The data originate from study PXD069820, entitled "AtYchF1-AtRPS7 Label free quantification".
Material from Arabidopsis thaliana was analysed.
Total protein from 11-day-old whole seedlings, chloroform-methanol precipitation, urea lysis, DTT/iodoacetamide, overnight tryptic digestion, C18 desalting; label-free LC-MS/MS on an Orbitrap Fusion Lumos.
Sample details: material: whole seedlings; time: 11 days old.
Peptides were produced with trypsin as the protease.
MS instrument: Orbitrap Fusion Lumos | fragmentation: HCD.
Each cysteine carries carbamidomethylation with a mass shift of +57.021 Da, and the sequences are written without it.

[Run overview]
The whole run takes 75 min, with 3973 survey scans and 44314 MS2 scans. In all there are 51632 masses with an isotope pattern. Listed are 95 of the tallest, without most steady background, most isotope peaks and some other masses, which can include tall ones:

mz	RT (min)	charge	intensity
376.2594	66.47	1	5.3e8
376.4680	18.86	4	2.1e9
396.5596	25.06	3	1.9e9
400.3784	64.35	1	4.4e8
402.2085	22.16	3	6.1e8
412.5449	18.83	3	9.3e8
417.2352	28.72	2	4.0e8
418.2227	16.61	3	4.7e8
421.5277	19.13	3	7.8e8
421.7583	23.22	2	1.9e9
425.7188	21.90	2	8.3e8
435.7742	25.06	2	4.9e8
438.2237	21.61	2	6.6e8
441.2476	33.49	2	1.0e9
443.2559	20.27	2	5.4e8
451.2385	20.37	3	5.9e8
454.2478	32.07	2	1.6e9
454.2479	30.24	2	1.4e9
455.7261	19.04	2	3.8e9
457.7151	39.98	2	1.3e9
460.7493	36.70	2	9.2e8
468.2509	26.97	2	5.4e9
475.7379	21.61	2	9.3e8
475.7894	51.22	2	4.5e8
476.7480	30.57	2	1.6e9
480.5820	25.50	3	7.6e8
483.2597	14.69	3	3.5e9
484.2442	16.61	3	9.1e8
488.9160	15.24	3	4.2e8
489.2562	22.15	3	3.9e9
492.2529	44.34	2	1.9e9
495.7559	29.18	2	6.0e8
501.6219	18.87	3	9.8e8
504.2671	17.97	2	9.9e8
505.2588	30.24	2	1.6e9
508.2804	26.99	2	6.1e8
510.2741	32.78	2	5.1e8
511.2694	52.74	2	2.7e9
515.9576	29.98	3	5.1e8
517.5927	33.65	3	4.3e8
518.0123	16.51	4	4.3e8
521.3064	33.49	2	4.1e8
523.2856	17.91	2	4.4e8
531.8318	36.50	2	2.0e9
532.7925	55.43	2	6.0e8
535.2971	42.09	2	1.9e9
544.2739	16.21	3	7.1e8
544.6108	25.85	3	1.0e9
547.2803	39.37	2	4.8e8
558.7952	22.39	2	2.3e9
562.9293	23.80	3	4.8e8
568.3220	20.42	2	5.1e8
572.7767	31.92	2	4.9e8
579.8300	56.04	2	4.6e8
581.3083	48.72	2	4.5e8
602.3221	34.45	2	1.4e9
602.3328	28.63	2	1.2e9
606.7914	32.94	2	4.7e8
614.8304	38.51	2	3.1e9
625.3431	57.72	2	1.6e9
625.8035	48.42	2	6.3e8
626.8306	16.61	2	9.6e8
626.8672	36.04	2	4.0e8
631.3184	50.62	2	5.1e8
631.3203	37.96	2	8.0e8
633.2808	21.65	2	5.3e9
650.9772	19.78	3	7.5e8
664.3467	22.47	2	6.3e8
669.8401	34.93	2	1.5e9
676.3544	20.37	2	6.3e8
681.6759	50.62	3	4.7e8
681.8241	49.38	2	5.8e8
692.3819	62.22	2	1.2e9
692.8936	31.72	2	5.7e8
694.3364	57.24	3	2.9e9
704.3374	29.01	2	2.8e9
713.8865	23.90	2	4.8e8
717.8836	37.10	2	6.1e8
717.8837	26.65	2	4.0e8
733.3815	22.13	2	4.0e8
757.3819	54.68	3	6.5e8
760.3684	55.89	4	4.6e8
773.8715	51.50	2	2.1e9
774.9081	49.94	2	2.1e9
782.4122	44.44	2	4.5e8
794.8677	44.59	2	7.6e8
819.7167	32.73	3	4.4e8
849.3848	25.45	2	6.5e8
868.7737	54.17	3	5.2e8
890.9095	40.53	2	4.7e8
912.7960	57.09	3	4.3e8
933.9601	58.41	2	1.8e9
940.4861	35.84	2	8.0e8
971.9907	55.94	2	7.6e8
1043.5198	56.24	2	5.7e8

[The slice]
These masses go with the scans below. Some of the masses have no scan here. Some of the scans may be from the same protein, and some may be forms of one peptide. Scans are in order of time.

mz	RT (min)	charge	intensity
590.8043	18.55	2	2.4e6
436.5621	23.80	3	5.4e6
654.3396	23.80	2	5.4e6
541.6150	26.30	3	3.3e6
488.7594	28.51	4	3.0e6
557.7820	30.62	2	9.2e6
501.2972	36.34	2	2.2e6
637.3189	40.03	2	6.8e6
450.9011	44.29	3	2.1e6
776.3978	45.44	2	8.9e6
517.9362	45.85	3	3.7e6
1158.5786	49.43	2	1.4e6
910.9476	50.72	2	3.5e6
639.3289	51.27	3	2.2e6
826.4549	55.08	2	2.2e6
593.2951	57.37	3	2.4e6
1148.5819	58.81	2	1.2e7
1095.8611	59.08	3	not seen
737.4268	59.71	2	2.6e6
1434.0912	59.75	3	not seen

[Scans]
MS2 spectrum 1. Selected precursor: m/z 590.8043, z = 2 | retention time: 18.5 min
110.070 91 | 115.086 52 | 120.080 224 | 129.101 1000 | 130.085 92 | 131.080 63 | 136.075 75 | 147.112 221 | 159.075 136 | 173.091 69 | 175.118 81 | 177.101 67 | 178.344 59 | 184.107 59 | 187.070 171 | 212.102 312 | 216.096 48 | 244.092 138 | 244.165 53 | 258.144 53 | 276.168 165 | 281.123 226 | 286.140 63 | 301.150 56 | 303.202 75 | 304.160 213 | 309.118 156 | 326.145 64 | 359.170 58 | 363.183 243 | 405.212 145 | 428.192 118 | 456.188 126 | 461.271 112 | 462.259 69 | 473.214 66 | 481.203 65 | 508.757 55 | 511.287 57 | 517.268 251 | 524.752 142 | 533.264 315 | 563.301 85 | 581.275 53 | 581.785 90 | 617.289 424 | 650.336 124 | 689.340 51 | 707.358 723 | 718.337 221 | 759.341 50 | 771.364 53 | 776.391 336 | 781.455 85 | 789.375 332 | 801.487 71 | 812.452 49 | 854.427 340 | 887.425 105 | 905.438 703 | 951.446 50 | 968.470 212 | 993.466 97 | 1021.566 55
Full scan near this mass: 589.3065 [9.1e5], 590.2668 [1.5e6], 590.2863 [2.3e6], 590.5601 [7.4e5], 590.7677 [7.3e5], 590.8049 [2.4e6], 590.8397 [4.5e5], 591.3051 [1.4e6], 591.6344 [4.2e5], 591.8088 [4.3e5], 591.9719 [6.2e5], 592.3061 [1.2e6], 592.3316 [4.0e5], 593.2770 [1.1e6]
Match: FKEWESAGVK [confident]
Peak annotations: 129.101 is y1-H2O, 905.438 is y8, 776.391 is y7, 517.268 is y9++, 120.080 is immonium F, 147.112 is y1, 276.168 is b2, 405.212 is b3, 461.271 is y5, 887.425 is y8-H2O, 130.085 is y1-NH3, 303.202 is y3, 508.757 is y9-NH3++, 216.096 is SAG internal
Probable second peptide in the scan: GGPNFGSTVSEK/2 at m/z 590.29, with 212.102 is b3, 326.145 is b4, 363.183 is y3, 473.214 is b5, 563.301 is y5, 650.336 is y6, 707.358 is y7, 854.427 is y8, 968.470 is y9

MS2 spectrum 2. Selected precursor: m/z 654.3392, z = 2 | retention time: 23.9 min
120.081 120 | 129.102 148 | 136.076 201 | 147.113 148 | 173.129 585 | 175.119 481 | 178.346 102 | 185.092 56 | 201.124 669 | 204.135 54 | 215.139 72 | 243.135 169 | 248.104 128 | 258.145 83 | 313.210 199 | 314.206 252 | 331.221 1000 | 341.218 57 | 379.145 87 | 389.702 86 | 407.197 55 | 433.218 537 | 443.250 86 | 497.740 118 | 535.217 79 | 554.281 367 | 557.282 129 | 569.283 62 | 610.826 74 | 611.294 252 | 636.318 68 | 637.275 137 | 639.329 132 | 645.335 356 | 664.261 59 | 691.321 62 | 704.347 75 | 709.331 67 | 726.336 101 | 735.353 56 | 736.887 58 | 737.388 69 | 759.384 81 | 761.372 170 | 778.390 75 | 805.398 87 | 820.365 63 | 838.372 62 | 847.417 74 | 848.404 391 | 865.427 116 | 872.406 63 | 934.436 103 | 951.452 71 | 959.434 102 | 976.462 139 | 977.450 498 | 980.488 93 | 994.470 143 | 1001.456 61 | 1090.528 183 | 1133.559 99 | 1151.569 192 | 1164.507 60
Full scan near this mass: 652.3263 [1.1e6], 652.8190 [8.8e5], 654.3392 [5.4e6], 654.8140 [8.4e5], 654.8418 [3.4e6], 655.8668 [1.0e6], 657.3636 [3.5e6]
Match: SLIESGFGADRR [confident]
Peak annotations: 331.221 is y2, 201.124 is b2, 173.129 is a2, 433.218 is y8++, 977.450 is b10, 175.119 is y1, 848.404 is y8-NH3, 554.281 is y10++, 645.335 is parent-H2O++, 314.206 is b3, 313.210 is y2-H2O, 1090.528 is y10-NH3, 761.372 is y7-NH3, 243.135 is IE internal, 994.470 is y9, 976.462 is y9-H2O, 557.282 is y5-NH3, 120.081 is immonium F, 497.740 is y9++, 865.427 is y8, 1133.559 is b11, 443.250 is b4, 389.702 is y7++, 778.390 is y7, 704.347 is y6-NH3, 847.417 is y8-H2O, 610.826 is y11++, 215.139 is IE-CO internal

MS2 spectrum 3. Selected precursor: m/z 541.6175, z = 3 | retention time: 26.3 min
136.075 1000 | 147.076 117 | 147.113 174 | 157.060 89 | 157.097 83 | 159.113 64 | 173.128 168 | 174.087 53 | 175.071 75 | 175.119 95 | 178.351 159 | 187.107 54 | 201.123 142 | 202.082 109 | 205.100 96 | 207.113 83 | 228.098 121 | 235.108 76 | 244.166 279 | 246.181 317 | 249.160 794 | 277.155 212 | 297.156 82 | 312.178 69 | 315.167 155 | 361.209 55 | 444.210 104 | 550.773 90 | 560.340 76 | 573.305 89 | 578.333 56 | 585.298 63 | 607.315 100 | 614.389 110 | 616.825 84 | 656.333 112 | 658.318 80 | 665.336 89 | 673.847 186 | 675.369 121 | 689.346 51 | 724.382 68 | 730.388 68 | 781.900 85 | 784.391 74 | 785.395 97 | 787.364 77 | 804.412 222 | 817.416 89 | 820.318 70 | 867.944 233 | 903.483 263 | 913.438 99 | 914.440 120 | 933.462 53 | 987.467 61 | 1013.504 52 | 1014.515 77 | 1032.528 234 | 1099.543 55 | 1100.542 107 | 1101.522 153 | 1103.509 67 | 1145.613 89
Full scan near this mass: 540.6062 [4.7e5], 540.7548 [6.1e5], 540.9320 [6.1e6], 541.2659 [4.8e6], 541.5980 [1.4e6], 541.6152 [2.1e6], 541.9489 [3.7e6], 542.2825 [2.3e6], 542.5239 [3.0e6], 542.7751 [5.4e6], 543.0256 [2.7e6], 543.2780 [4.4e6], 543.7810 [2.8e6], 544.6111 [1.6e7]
Match: YLNSLEVEDAKDVK [probable]
Peak annotations: 136.075 is immonium Y, 249.160 is a2, 246.181 is y2, 903.483 is y8, 1032.528 is y9, 804.412 is y7, 277.155 is b2, 673.847 is y12++, 147.113 is y1, 173.128 is SL-CO internal, 315.167 is LNS internal, 201.123 is SL internal, 675.369 is y6, 202.082 is NS internal, 444.210 is NSLE internal, 573.305 is y10++, 1145.613 is y10, 665.336 is y12-NH3++, 616.825 is y11++, 297.156 is LNS-H2O internal, 1014.515 is y9-H2O, 560.340 is y5, 730.388 is y13++, 361.209 is y3, 174.087 is NS-CO internal
Probable second peptide in the scan: SSAYLSVEQACIHR/3 at m/z 540.93, with 175.071 is b2, 175.119 is y1, 312.178 is y2, 585.298 is y4, 656.333 is y5, 784.391 is y6, 913.438 is y7

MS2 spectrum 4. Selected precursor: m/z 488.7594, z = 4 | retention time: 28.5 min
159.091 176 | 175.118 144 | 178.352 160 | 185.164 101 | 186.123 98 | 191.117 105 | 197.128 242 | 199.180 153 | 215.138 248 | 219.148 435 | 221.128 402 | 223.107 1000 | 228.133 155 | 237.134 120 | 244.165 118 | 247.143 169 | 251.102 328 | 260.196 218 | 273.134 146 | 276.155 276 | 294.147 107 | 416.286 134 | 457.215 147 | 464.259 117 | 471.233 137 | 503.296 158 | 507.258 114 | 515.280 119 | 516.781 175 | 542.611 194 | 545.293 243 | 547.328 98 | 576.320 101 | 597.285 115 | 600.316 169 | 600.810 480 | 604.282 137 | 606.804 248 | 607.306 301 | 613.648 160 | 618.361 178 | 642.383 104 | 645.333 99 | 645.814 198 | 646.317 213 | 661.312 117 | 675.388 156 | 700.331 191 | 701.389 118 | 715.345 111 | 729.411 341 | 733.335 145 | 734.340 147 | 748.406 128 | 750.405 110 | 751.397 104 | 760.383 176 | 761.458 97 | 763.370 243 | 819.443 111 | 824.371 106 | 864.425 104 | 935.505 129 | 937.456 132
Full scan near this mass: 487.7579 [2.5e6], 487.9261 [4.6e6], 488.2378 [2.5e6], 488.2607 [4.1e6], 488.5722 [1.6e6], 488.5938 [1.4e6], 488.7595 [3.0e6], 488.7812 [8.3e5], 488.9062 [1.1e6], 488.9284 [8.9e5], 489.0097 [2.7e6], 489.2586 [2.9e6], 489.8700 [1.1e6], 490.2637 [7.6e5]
Match: LNVHVVPHSHDDVGWLK [probable]
Peak annotations: 260.196 is y2, 646.317 is y11++ 13C, 645.814 is y11++, 542.611 is y14+++, 159.091 is immonium W, 613.648 is y16+++, 503.296 is y4, 228.133 is b2, 464.259 is b4, 597.285 is y10++

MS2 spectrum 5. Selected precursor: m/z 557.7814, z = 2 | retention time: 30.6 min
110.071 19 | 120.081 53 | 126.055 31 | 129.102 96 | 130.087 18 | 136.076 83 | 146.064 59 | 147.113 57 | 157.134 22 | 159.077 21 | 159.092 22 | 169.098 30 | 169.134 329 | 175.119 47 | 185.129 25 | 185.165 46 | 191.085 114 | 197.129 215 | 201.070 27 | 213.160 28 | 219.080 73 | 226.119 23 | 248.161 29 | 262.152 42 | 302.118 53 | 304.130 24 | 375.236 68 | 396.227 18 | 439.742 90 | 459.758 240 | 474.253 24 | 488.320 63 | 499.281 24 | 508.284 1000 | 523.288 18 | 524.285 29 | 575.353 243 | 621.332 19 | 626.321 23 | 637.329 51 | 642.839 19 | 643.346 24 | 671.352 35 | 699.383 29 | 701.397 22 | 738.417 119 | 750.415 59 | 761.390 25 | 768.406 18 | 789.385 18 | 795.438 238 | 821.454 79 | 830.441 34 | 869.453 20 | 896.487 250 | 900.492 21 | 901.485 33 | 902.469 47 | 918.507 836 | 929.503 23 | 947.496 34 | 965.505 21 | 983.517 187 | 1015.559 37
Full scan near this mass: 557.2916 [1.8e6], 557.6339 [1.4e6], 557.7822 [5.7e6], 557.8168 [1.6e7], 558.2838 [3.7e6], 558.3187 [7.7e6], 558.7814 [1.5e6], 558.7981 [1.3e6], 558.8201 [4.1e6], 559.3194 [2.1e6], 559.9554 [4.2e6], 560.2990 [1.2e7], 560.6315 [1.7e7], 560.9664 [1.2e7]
Match: MSTGYSILSR [confident]
Peak annotations: 896.487 is y8, 575.353 is y5, 795.438 is y7, 983.517 is y9, 738.417 is y6, 191.085 is a2, 439.742 is y8-H2O++, 136.076 is immonium Y, 219.080 is b2, 375.236 is y3, 488.320 is y4, 302.118 is b3-H2O, 175.119 is y1, 262.152 is y2, 201.070 is b2-H2O, 965.505 is y9-H2O

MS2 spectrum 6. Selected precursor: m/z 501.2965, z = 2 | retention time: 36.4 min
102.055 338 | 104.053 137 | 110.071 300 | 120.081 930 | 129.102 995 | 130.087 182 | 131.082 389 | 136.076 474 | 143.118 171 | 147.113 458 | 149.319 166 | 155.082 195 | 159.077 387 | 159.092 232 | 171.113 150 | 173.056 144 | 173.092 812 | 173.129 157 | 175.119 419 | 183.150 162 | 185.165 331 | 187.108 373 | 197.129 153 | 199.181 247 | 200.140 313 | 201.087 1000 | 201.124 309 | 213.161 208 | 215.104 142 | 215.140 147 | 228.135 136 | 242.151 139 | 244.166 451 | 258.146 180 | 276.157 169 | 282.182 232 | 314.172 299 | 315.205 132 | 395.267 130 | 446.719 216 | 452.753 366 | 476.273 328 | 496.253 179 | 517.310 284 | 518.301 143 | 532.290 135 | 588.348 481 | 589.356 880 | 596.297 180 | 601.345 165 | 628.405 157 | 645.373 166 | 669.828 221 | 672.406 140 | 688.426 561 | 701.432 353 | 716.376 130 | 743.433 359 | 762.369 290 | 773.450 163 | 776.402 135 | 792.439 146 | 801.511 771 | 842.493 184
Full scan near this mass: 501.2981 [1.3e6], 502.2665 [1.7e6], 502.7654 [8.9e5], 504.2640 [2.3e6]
Match: AELVLSIEK [confident]
Peak annotations: 201.087 is b2, 129.102 is y1-H2O, 589.356 is y5, 173.092 is a2, 801.511 is y7, 688.426 is y6, 147.113 is y1, 102.055 is immonium E, 476.273 is y4, 314.172 is b3, 130.087 is y1-NH3, 258.146 is y2-H2O, 276.157 is y2

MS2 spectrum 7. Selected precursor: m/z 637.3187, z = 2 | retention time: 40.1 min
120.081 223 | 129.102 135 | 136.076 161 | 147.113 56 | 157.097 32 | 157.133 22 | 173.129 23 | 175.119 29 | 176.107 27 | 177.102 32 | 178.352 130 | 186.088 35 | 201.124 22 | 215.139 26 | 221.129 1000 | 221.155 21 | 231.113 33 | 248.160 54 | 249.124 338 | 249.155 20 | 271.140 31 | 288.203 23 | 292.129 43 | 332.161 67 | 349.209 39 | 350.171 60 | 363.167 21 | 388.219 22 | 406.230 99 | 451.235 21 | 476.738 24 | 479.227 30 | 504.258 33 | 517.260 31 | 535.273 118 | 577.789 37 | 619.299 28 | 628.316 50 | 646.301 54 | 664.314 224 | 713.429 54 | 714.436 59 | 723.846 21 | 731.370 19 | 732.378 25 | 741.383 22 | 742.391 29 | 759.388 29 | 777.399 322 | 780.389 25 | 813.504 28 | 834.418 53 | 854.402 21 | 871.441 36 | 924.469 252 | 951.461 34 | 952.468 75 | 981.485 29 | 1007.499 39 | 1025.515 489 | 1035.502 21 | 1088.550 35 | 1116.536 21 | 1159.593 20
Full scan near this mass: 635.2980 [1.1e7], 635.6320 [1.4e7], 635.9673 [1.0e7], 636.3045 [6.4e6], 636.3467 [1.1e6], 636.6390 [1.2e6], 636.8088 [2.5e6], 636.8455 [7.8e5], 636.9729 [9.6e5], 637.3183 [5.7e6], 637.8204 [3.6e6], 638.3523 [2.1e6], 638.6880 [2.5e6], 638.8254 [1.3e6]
Match: TFTFLEEGTTK [confident]
Peak annotations: 221.129 is a2, 1025.515 is y9, 249.124 is b2, 777.399 is y7, 924.469 is y8, 664.314 is y6, 120.081 is immonium F, 129.102 is y1-H2O, 535.273 is y5, 406.230 is y4, 332.161 is b3-H2O, 350.171 is b3, 147.113 is y1, 248.160 is y2, 646.301 is y6-H2O, 628.316 is parent-H2O++, 349.209 is y3, 1007.499 is y9-H2O, 577.789 is y10-H2O++, 231.113 is b2-H2O, 504.258 is y9-H2O++, 517.260 is y5-H2O, 479.227 is b4-H2O, 759.388 is y7-H2O, 388.219 is y4-H2O

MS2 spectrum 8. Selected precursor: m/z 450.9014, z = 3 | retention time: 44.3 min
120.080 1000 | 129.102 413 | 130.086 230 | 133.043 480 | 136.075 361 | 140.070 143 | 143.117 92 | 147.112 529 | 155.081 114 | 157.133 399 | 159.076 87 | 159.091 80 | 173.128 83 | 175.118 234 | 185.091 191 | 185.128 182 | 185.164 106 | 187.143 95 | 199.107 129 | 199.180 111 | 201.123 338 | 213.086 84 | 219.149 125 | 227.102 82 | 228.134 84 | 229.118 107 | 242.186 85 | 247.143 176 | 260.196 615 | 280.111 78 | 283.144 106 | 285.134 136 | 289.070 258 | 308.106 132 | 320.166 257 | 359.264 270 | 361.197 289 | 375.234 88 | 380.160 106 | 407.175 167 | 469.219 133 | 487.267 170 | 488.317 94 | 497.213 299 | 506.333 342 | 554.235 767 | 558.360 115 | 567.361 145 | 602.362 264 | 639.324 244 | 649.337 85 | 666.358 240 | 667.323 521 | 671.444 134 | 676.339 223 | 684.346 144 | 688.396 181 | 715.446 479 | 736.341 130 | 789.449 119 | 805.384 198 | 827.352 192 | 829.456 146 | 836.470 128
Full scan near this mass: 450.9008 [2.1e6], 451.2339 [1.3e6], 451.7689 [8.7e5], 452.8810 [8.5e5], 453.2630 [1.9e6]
Match: ETFHGLCFVLK [confident]
Peak annotations: 120.080 is immonium F, 554.235 is b5-H2O, 260.196 is y2, 147.112 is y1, 667.323 is b6-H2O, 133.043 is immonium C(cam), 129.102 is y1-H2O, 506.333 is y4, 497.213 is b4-H2O, 359.264 is y3, 666.358 is y5, 130.086 is y1-NH3, 827.352 is b7-H2O, 487.267 is y8++, 407.175 is CFV internal, 836.470 is y7, 649.337 is y5-NH3, 242.186 is y2-H2O, 213.086 is b2-H2O

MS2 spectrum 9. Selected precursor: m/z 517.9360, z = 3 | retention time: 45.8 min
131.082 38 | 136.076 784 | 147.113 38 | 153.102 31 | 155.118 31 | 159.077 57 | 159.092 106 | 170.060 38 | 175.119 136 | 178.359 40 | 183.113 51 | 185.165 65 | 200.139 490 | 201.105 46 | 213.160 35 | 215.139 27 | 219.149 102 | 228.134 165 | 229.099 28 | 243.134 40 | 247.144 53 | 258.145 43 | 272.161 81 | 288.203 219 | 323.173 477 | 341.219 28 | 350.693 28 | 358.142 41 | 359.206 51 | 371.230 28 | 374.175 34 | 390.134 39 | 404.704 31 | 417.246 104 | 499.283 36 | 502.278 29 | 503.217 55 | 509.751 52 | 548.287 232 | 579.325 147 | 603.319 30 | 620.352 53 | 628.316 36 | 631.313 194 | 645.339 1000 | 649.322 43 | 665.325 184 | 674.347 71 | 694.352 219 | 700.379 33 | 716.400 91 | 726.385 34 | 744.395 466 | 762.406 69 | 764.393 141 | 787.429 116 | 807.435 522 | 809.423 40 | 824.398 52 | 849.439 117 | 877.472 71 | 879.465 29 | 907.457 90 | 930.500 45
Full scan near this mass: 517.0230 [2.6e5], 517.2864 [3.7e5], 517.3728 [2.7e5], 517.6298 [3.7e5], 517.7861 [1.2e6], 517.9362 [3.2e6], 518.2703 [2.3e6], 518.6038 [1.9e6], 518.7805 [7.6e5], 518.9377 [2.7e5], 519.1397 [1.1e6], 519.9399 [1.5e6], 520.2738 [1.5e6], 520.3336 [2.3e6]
Match: KLEMELYPMEIR [confident]
Peak annotations: 645.339 is y5, 136.076 is immonium Y, 323.173 is y5++, 744.395 is b6, 548.287 is y4, 288.203 is y2, 631.313 is b5, 175.119 is y1, 417.246 is y3, 716.400 is a6, 907.457 is b7, 503.217 is LEME internal, 201.105 is PM-CO internal, 358.142 is PME internal, 243.134 is LE internal, 390.134 is EME internal, 628.316 is y5-NH3, 726.385 is b6-H2O, 374.175 is LEM internal, 404.704 is y6++, 603.319 is a5, 879.465 is a7, 229.099 is PM internal, 371.230 is b3, 215.139 is LE-CO internal
Probable second peptide in the scan: NILDGTVFR/2 at m/z 517.79, with 228.134 is b2, 341.219 is b3, 579.325 is y5, 694.352 is y6, 807.435 is y7

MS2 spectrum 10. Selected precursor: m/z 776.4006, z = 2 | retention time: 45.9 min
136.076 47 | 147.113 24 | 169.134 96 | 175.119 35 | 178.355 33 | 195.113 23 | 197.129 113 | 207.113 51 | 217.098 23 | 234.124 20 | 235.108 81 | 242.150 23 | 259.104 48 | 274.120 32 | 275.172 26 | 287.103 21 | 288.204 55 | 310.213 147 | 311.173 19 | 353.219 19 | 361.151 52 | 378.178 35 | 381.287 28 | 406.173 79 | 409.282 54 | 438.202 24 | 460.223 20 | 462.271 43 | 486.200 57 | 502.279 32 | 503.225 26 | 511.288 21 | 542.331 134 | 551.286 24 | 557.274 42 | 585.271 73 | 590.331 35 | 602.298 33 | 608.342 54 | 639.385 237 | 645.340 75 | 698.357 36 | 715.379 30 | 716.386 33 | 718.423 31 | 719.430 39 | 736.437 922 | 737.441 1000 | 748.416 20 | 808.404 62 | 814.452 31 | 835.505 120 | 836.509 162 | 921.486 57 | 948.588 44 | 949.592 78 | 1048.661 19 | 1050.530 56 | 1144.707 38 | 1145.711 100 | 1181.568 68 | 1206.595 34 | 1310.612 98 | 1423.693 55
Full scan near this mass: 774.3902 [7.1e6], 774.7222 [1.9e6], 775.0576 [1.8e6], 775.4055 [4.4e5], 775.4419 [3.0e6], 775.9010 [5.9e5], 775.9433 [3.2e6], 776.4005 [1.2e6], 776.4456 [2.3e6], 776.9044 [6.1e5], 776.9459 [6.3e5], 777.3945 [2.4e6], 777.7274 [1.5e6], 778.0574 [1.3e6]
Same neutral mass as scan 9, in a different charge state and at about the same time. Shared peaks include scan 9's y1, y2 and y5.
Match: KLEMELYPMEIR [probable]
Peak annotations: 1310.612 is y10, 645.340 is y5, 1181.568 is y9, 808.404 is y6, 921.486 is y7, 1050.530 is y8, 288.204 is y2, 1423.693 is y11, 136.076 is immonium Y, 175.119 is y1, 353.219 is b3-H2O
Probable second peptide in the scan: FSGNPVLVPPPGIGAK/2 at m/z 775.44, with 147.113 is y1, 235.108 is b2, 275.172 is y3, 406.173 is b4, 503.225 is b5, 542.331 is y6, 602.298 is b6, 639.385 is y7, 715.379 is b7, 736.437 is y8, 814.452 is b8, 835.505 is y9, 948.588 is y10, 1144.707 is y12

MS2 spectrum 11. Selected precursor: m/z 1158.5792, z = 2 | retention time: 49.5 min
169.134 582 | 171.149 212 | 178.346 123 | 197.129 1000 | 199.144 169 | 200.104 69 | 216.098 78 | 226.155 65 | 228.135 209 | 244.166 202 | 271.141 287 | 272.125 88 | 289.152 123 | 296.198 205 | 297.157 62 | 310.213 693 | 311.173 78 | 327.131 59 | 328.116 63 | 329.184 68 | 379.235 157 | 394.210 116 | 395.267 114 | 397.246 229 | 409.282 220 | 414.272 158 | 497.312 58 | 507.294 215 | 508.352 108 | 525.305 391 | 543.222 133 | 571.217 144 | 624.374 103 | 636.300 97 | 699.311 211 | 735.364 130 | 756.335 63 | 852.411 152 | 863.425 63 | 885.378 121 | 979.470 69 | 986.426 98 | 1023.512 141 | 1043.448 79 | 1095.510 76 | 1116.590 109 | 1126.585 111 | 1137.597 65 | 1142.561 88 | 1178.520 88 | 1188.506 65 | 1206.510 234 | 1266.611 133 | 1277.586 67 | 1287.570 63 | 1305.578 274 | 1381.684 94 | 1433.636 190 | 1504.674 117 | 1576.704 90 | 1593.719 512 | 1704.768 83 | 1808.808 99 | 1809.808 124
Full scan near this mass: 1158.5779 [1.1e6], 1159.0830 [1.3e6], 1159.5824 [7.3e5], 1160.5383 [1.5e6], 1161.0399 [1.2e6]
Match: VVPVLSQPDDGWKGETGYVQAA [probable]
Peak annotations: 1593.719 is y15, 271.141 is y3-H2O, 171.149 is a2, 296.198 is b3, 199.144 is b2, 1023.512 is y10, 1266.611 is y12, 1809.808 is y17 13C, 289.152 is y3, 395.267 is b4, 508.352 is b5, 1808.808 is y17, 1576.704 is y15-NH3, 272.125 is y3-NH3, 1704.768 is y16-NH3

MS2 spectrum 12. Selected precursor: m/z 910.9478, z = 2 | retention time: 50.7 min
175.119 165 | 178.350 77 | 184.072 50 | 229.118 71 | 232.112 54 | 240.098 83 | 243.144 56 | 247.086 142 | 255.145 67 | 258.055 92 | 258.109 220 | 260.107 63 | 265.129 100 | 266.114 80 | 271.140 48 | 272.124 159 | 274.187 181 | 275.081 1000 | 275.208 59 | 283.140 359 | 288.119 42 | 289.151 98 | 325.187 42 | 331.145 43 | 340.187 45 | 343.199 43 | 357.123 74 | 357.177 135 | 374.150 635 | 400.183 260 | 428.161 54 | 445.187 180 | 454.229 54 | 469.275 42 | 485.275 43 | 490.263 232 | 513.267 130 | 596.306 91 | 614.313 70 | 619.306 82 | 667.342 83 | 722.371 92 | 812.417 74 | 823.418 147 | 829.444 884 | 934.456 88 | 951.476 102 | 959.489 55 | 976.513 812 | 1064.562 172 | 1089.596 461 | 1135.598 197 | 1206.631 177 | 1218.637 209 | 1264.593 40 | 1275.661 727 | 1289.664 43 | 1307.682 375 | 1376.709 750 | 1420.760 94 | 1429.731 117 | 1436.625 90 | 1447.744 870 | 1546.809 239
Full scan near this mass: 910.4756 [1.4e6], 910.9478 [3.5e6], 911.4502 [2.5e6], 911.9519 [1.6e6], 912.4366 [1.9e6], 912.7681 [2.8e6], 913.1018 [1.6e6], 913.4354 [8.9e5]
Match: NCVATGEIFPLESEVR [confident]
Peak annotations: 275.081 is b2, 829.444 is y7, 1447.744 is y13, 976.513 is y8, 1376.709 is y12, 1275.661 is y11, 374.150 is b3, 1089.596 is y9, 1546.809 is y14, 490.263 is y4, 1218.637 is y10, 274.187 is y2, 445.187 is b4, 175.119 is y1, 247.086 is a2, 1429.731 is y13-H2O, 258.055 is b2-NH3, 619.306 is y5, 812.417 is y7-NH3, 357.123 is b3-NH3, 229.118 is EV internal, 260.107 is CV internal, 959.489 is y8-NH3, 232.112 is CV-CO internal, 428.161 is b4-NH3, 340.187 is PLE internal, 331.145 is CVA internal, 288.119 is TGE internal

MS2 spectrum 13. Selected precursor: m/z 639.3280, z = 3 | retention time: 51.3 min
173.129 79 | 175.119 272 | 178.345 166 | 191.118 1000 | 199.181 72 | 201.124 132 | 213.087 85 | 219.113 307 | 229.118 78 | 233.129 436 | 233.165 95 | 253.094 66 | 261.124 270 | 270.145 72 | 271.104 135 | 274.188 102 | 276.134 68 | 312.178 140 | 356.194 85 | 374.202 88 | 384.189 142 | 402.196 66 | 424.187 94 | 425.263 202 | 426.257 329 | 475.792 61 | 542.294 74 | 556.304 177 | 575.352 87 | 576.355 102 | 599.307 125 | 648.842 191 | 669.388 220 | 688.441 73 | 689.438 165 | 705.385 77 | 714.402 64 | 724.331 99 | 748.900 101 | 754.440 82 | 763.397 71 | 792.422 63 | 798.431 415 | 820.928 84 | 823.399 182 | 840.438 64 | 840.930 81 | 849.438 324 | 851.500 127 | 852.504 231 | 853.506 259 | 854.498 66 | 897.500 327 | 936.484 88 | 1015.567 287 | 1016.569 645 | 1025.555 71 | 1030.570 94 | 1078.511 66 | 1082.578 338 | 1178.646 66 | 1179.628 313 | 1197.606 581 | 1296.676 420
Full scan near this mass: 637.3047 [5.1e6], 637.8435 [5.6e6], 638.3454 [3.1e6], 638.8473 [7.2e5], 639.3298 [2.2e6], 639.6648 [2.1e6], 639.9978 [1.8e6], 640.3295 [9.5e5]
Match: AFGGSSIVDGQVELMLHR [confident]
Peak annotations: 191.118 is a2, 1197.606 is y10, 1296.676 is y11, 798.431 is y6, 1082.578 is y9, 897.500 is y7, 849.438 is y16++, 219.113 is b2, 175.119 is y1, 669.388 is y5, 425.263 is y3, 648.842 is y11++, 556.304 is y4, 312.178 is y2, 201.124 is SI internal, 599.307 is y10++, 748.900 is y13++, 820.928 is y15++, 840.930 is y16-NH3++, 173.129 is SI-CO internal, 229.118 is VE internal, 705.385 is y12++, 270.145 is y4-NH3++, 1025.555 is y8, 276.134 is b3, 840.438 is y16-H2O++, 792.422 is y14++

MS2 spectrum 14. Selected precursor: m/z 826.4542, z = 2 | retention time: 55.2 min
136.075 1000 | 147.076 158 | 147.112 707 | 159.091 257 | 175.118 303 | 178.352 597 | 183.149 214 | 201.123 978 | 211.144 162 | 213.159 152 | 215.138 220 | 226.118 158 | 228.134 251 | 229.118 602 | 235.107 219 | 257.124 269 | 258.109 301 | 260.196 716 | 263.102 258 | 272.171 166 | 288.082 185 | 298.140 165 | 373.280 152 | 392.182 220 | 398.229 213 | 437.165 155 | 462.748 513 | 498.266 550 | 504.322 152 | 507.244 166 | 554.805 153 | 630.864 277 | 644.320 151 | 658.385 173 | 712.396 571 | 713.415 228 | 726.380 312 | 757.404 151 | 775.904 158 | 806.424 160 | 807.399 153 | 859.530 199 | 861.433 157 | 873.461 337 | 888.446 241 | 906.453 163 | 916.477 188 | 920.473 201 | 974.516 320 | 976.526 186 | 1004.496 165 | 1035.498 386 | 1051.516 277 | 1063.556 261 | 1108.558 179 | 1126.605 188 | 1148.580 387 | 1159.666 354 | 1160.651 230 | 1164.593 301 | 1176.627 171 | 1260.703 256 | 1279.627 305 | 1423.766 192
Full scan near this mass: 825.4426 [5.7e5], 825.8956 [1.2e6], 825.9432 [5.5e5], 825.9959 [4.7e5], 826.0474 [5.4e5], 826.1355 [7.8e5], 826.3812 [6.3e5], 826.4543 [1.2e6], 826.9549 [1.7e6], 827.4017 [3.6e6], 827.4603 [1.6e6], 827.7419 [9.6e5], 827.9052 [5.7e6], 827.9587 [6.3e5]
Match: DIYTGDKLEIMILK [confident]
Peak annotations: 136.075 is immonium Y, 201.123 is a2, 260.196 is y2, 147.112 is y1, 229.118 is b2, 712.396 is y12++, 1148.580 is b10, 1035.498 is b9, 1159.666 is y10, 1279.627 is b11, 630.864 is y11++, 888.446 is b8-H2O, 392.182 is b3, 859.530 is y7, 906.453 is b8, 437.165 is YTGD internal, 373.280 is y3, 504.322 is y4

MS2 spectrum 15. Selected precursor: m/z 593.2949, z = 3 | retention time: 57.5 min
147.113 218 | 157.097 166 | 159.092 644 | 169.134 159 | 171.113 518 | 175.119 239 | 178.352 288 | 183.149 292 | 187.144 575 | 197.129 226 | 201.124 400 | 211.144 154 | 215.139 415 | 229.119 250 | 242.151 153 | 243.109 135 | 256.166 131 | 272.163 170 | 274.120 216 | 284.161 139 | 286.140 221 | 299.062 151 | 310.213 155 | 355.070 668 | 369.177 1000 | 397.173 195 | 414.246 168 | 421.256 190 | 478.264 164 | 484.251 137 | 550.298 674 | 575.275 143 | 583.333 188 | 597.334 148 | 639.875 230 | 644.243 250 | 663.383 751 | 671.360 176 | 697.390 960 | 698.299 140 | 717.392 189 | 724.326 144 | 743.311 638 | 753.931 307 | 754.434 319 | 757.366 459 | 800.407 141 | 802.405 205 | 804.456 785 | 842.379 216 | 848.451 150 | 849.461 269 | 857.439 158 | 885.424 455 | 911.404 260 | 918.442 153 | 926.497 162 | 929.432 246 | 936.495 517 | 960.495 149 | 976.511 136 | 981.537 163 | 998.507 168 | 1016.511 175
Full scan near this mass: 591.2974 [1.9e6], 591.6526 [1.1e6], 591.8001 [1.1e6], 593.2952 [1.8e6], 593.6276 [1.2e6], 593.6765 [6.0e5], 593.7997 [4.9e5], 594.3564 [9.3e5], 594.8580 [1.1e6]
Match: NGHDYGVVSWIEVFR [confident]
Peak annotations: 663.383 is y5, 550.298 is y4, 159.092 is immonium W, 743.311 is b7, 936.495 is y7, 849.461 is y6, 911.404 is b9-H2O, 644.243 is b6, 175.119 is y1, 842.379 is b8, 421.256 is y3, 256.166 is GVV internal

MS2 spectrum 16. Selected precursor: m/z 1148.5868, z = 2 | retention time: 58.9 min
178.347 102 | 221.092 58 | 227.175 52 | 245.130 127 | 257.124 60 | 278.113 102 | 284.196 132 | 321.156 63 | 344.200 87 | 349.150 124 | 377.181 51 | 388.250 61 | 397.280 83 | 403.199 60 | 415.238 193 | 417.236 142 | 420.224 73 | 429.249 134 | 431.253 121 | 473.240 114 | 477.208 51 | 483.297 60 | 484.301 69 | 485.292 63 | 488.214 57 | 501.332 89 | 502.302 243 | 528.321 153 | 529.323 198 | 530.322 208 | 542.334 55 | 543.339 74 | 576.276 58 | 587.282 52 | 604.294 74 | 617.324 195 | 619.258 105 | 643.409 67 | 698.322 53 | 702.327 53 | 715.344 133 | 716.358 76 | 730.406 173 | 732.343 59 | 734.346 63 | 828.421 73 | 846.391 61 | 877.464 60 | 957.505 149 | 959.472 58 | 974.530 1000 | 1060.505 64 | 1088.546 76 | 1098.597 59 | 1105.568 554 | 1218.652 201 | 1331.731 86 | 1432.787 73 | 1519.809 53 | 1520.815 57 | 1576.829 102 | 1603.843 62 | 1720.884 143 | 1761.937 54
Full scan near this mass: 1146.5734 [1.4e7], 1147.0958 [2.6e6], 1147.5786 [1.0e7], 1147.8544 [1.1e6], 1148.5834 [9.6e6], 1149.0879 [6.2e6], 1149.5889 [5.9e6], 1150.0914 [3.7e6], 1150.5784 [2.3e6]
Match: VGYGAQGSGSTLIMPFLDNQLK [confident]
Peak annotations: 974.530 is y8, 1105.568 is y9, 502.302 is y4, 1218.652 is y10, 617.324 is y5, 730.406 is y6, 957.505 is y8-NH3, 1720.884 is y16, 715.344 is PFLDNQ internal, 245.130 is IM internal, 349.150 is GYGA internal, 473.240 is PFLD internal, 1576.829 is y14, 278.113 is GYG internal, 1331.731 is y11, 1088.546 is y9-NH3, 1432.787 is y12, 1060.505 is b12-H2O, 388.250 is y3, 257.124 is GAQ internal, 877.464 is y7, 576.276 is b6, 221.092 is GY internal, 1520.815 is y13 13C, 1519.809 is y13, 702.327 is b8-H2O, 227.175 is LI internal, 587.282 is PFLDN internal, 377.181 is b4

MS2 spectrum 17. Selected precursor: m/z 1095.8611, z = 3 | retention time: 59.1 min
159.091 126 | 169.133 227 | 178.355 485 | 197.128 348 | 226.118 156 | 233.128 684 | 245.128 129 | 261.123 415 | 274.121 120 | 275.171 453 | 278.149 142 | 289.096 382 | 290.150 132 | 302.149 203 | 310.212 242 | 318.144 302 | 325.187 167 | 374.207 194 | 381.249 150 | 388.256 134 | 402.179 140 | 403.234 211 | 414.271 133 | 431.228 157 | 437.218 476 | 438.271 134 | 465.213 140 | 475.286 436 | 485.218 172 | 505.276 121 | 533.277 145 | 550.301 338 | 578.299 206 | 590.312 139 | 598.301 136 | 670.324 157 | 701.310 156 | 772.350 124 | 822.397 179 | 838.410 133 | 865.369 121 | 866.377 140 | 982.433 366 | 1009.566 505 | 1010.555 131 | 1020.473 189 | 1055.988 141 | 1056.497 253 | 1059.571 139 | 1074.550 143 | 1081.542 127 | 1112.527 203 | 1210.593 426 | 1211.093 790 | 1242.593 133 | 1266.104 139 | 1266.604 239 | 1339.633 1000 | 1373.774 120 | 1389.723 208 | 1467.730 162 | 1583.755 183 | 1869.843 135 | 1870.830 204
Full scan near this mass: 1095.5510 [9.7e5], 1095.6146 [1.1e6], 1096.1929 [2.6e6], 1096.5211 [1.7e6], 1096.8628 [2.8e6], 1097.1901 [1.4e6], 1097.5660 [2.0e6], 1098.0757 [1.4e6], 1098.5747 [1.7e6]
Match: FGPYLCQPVIAGLGDDDKPFICTMDSIGAK [confident]
Peak annotations: 1339.633 is y12, 1211.093 is y23++ 13C, 437.218 is a4, 275.171 is y3, 475.286 is y5, 1210.593 is y23++, 982.433 is y9, 550.301 is a5, 318.144 is GPY internal, 1056.497 is y20++ 13C, 310.212 is PVI internal, 1266.604 is y24-NH3++ 13C, 578.299 is b5, 1870.830 is y17 13C, 1112.527 is y21++, 302.149 is b3, 374.207 is PYL internal, 1020.473 is y19++, 822.397 is y8, 485.218 is CQPV internal, 325.187 is QPV internal, 1467.730 is y13, 670.324 is y12++, 431.228 is GPYL internal, 381.249 is PVIA internal, 1055.988 is y20++, 402.179 is LCQ internal, 465.213 is b4, 866.377 is b7, 1266.104 is y24-NH3++, 590.312 is y6, 1869.843 is y17, 388.256 is y4, 438.271 is QPVI internal, 1242.593 is y11

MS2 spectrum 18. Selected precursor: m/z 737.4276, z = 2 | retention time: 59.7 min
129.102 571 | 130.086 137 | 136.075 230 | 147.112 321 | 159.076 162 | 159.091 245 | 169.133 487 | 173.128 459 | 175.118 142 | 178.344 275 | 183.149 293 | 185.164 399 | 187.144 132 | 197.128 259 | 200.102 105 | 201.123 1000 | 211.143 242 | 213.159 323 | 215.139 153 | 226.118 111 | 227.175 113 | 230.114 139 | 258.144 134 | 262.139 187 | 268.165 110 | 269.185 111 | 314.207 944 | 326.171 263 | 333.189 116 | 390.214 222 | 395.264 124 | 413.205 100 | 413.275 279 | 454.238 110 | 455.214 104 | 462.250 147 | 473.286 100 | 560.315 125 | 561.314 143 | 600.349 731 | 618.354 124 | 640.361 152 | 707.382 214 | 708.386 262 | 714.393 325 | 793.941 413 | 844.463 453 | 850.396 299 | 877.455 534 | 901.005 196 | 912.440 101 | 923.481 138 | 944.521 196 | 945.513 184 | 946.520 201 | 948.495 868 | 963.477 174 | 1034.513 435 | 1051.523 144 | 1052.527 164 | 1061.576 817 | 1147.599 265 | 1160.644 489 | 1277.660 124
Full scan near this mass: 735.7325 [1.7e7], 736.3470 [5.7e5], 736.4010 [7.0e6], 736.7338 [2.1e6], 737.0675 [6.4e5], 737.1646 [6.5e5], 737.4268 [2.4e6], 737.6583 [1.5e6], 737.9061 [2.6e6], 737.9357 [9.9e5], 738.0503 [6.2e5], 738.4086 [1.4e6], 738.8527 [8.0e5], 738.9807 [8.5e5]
Match: SLIVLAYNPLGWK [confident]
Peak annotations: 201.123 is b2, 314.207 is b3, 948.495 is y8, 1061.576 is y9, 600.349 is y5, 129.102 is y1-H2O, 877.455 is y7, 1160.644 is y10, 173.128 is a2, 185.164 is IV-CO internal, 714.393 is y6, 213.159 is IV internal, 147.112 is y1, 183.149 is PL-CO internal, 413.275 is b4, 159.091 is immonium W, 211.143 is PL internal, 136.075 is immonium Y, 390.214 is y3, 130.086 is y1-NH3, 395.264 is b4-H2O, 333.189 is y2, 227.175 is LI internal, 268.165 is PLG internal

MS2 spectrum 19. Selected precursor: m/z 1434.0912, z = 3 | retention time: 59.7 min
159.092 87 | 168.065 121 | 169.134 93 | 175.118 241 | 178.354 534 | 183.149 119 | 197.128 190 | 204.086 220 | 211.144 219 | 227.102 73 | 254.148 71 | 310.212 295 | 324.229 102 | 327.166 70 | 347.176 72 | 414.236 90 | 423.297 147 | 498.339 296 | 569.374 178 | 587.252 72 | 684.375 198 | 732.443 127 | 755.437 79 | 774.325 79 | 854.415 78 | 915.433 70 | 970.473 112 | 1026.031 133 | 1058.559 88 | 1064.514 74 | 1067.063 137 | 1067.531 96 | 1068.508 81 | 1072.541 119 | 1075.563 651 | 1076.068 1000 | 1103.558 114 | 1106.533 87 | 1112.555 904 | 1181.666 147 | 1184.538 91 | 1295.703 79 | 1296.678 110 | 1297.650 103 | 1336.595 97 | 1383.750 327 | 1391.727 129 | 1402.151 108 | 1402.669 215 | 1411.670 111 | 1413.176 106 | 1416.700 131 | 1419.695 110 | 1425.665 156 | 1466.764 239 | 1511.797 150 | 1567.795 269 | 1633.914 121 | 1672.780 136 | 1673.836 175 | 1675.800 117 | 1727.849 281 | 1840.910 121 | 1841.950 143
Match: none found

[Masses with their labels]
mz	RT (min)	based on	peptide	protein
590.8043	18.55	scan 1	FKEWESAGVK	FNRL
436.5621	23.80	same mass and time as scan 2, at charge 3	SLIESGFGADRR	FNRL
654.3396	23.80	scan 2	SLIESGFGADRR	FNRL
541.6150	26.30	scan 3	YLNSLEVEDAKDVK	NRP1
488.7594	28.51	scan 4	LNVHVVPHSHDDVGWLK	At5g13980
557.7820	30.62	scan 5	MSTGYSILSR	PBF1
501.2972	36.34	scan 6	AELVLSIEK	NRP1 (or a close relative)
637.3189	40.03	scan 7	TFTFLEEGTTK	NRP1 (or a close relative)
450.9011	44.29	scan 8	ETFHGLCFVLK	SSU3
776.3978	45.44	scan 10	KLEMELYPMEIR	At5g13980
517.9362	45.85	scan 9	KLEMELYPMEIR	At5g13980
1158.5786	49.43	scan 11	VVPVLSQPDDGWKGETGYVQAA	FNRL
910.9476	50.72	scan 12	NCVATGEIFPLESEVR	SSU3
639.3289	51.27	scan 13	AFGGSSIVDGQVELMLHR	At5g13980
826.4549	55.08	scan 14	DIYTGDKLEIMILK	PBF1
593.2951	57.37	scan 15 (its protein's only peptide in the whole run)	NGHDYGVVSWIEVFR	MRO11.13 (rests on one peptide)
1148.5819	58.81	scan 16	VGYGAQGSGSTLIMPFLDNQLK	PBF1
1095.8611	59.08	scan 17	FGPYLCQPVIAGLGDDDKPFICTMDSIGAK	PBC1
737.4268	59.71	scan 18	SLIVLAYNPLGWK	At5g13980
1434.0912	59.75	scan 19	unknown	-

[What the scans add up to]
- Scans 1, 2 and 11: 3 peptides of F9L1.8 protein (FNRL, Q9XI55). These scans cover residues 187-198 and 219-250 of its 295 residues.
- Scans 3, 6 and 7: 3 peptides of NAP1-related protein 1 (NRP1, Q9CA59). These scans cover residues 25-33, 105-118 and 141-151 of its 256 residues. 2 of the peptides could also come from a close relative.
- Scans 4, 9, 10, 13 and 18: 4 peptides of Probable alpha-mannosidase At5g13980 (At5g13980, Q8LPJ3). These scans cover residues 37-53, 481-493, 791-808 and 993-1004 of its 1024 residues.
- Scans 5, 14 and 16: 3 peptides of Proteasome subunit beta type-1 (PBF1, P42742). These scans cover residues 35-44, 139-160 and 196-209 of its 223 residues.
- Scans 8 and 12: 2 peptides of 3-isopropylmalate dehydratase small subunit 3 (SSU3, Q9LYT7). These scans cover residues 71-81 and 176-191 of its 253 residues.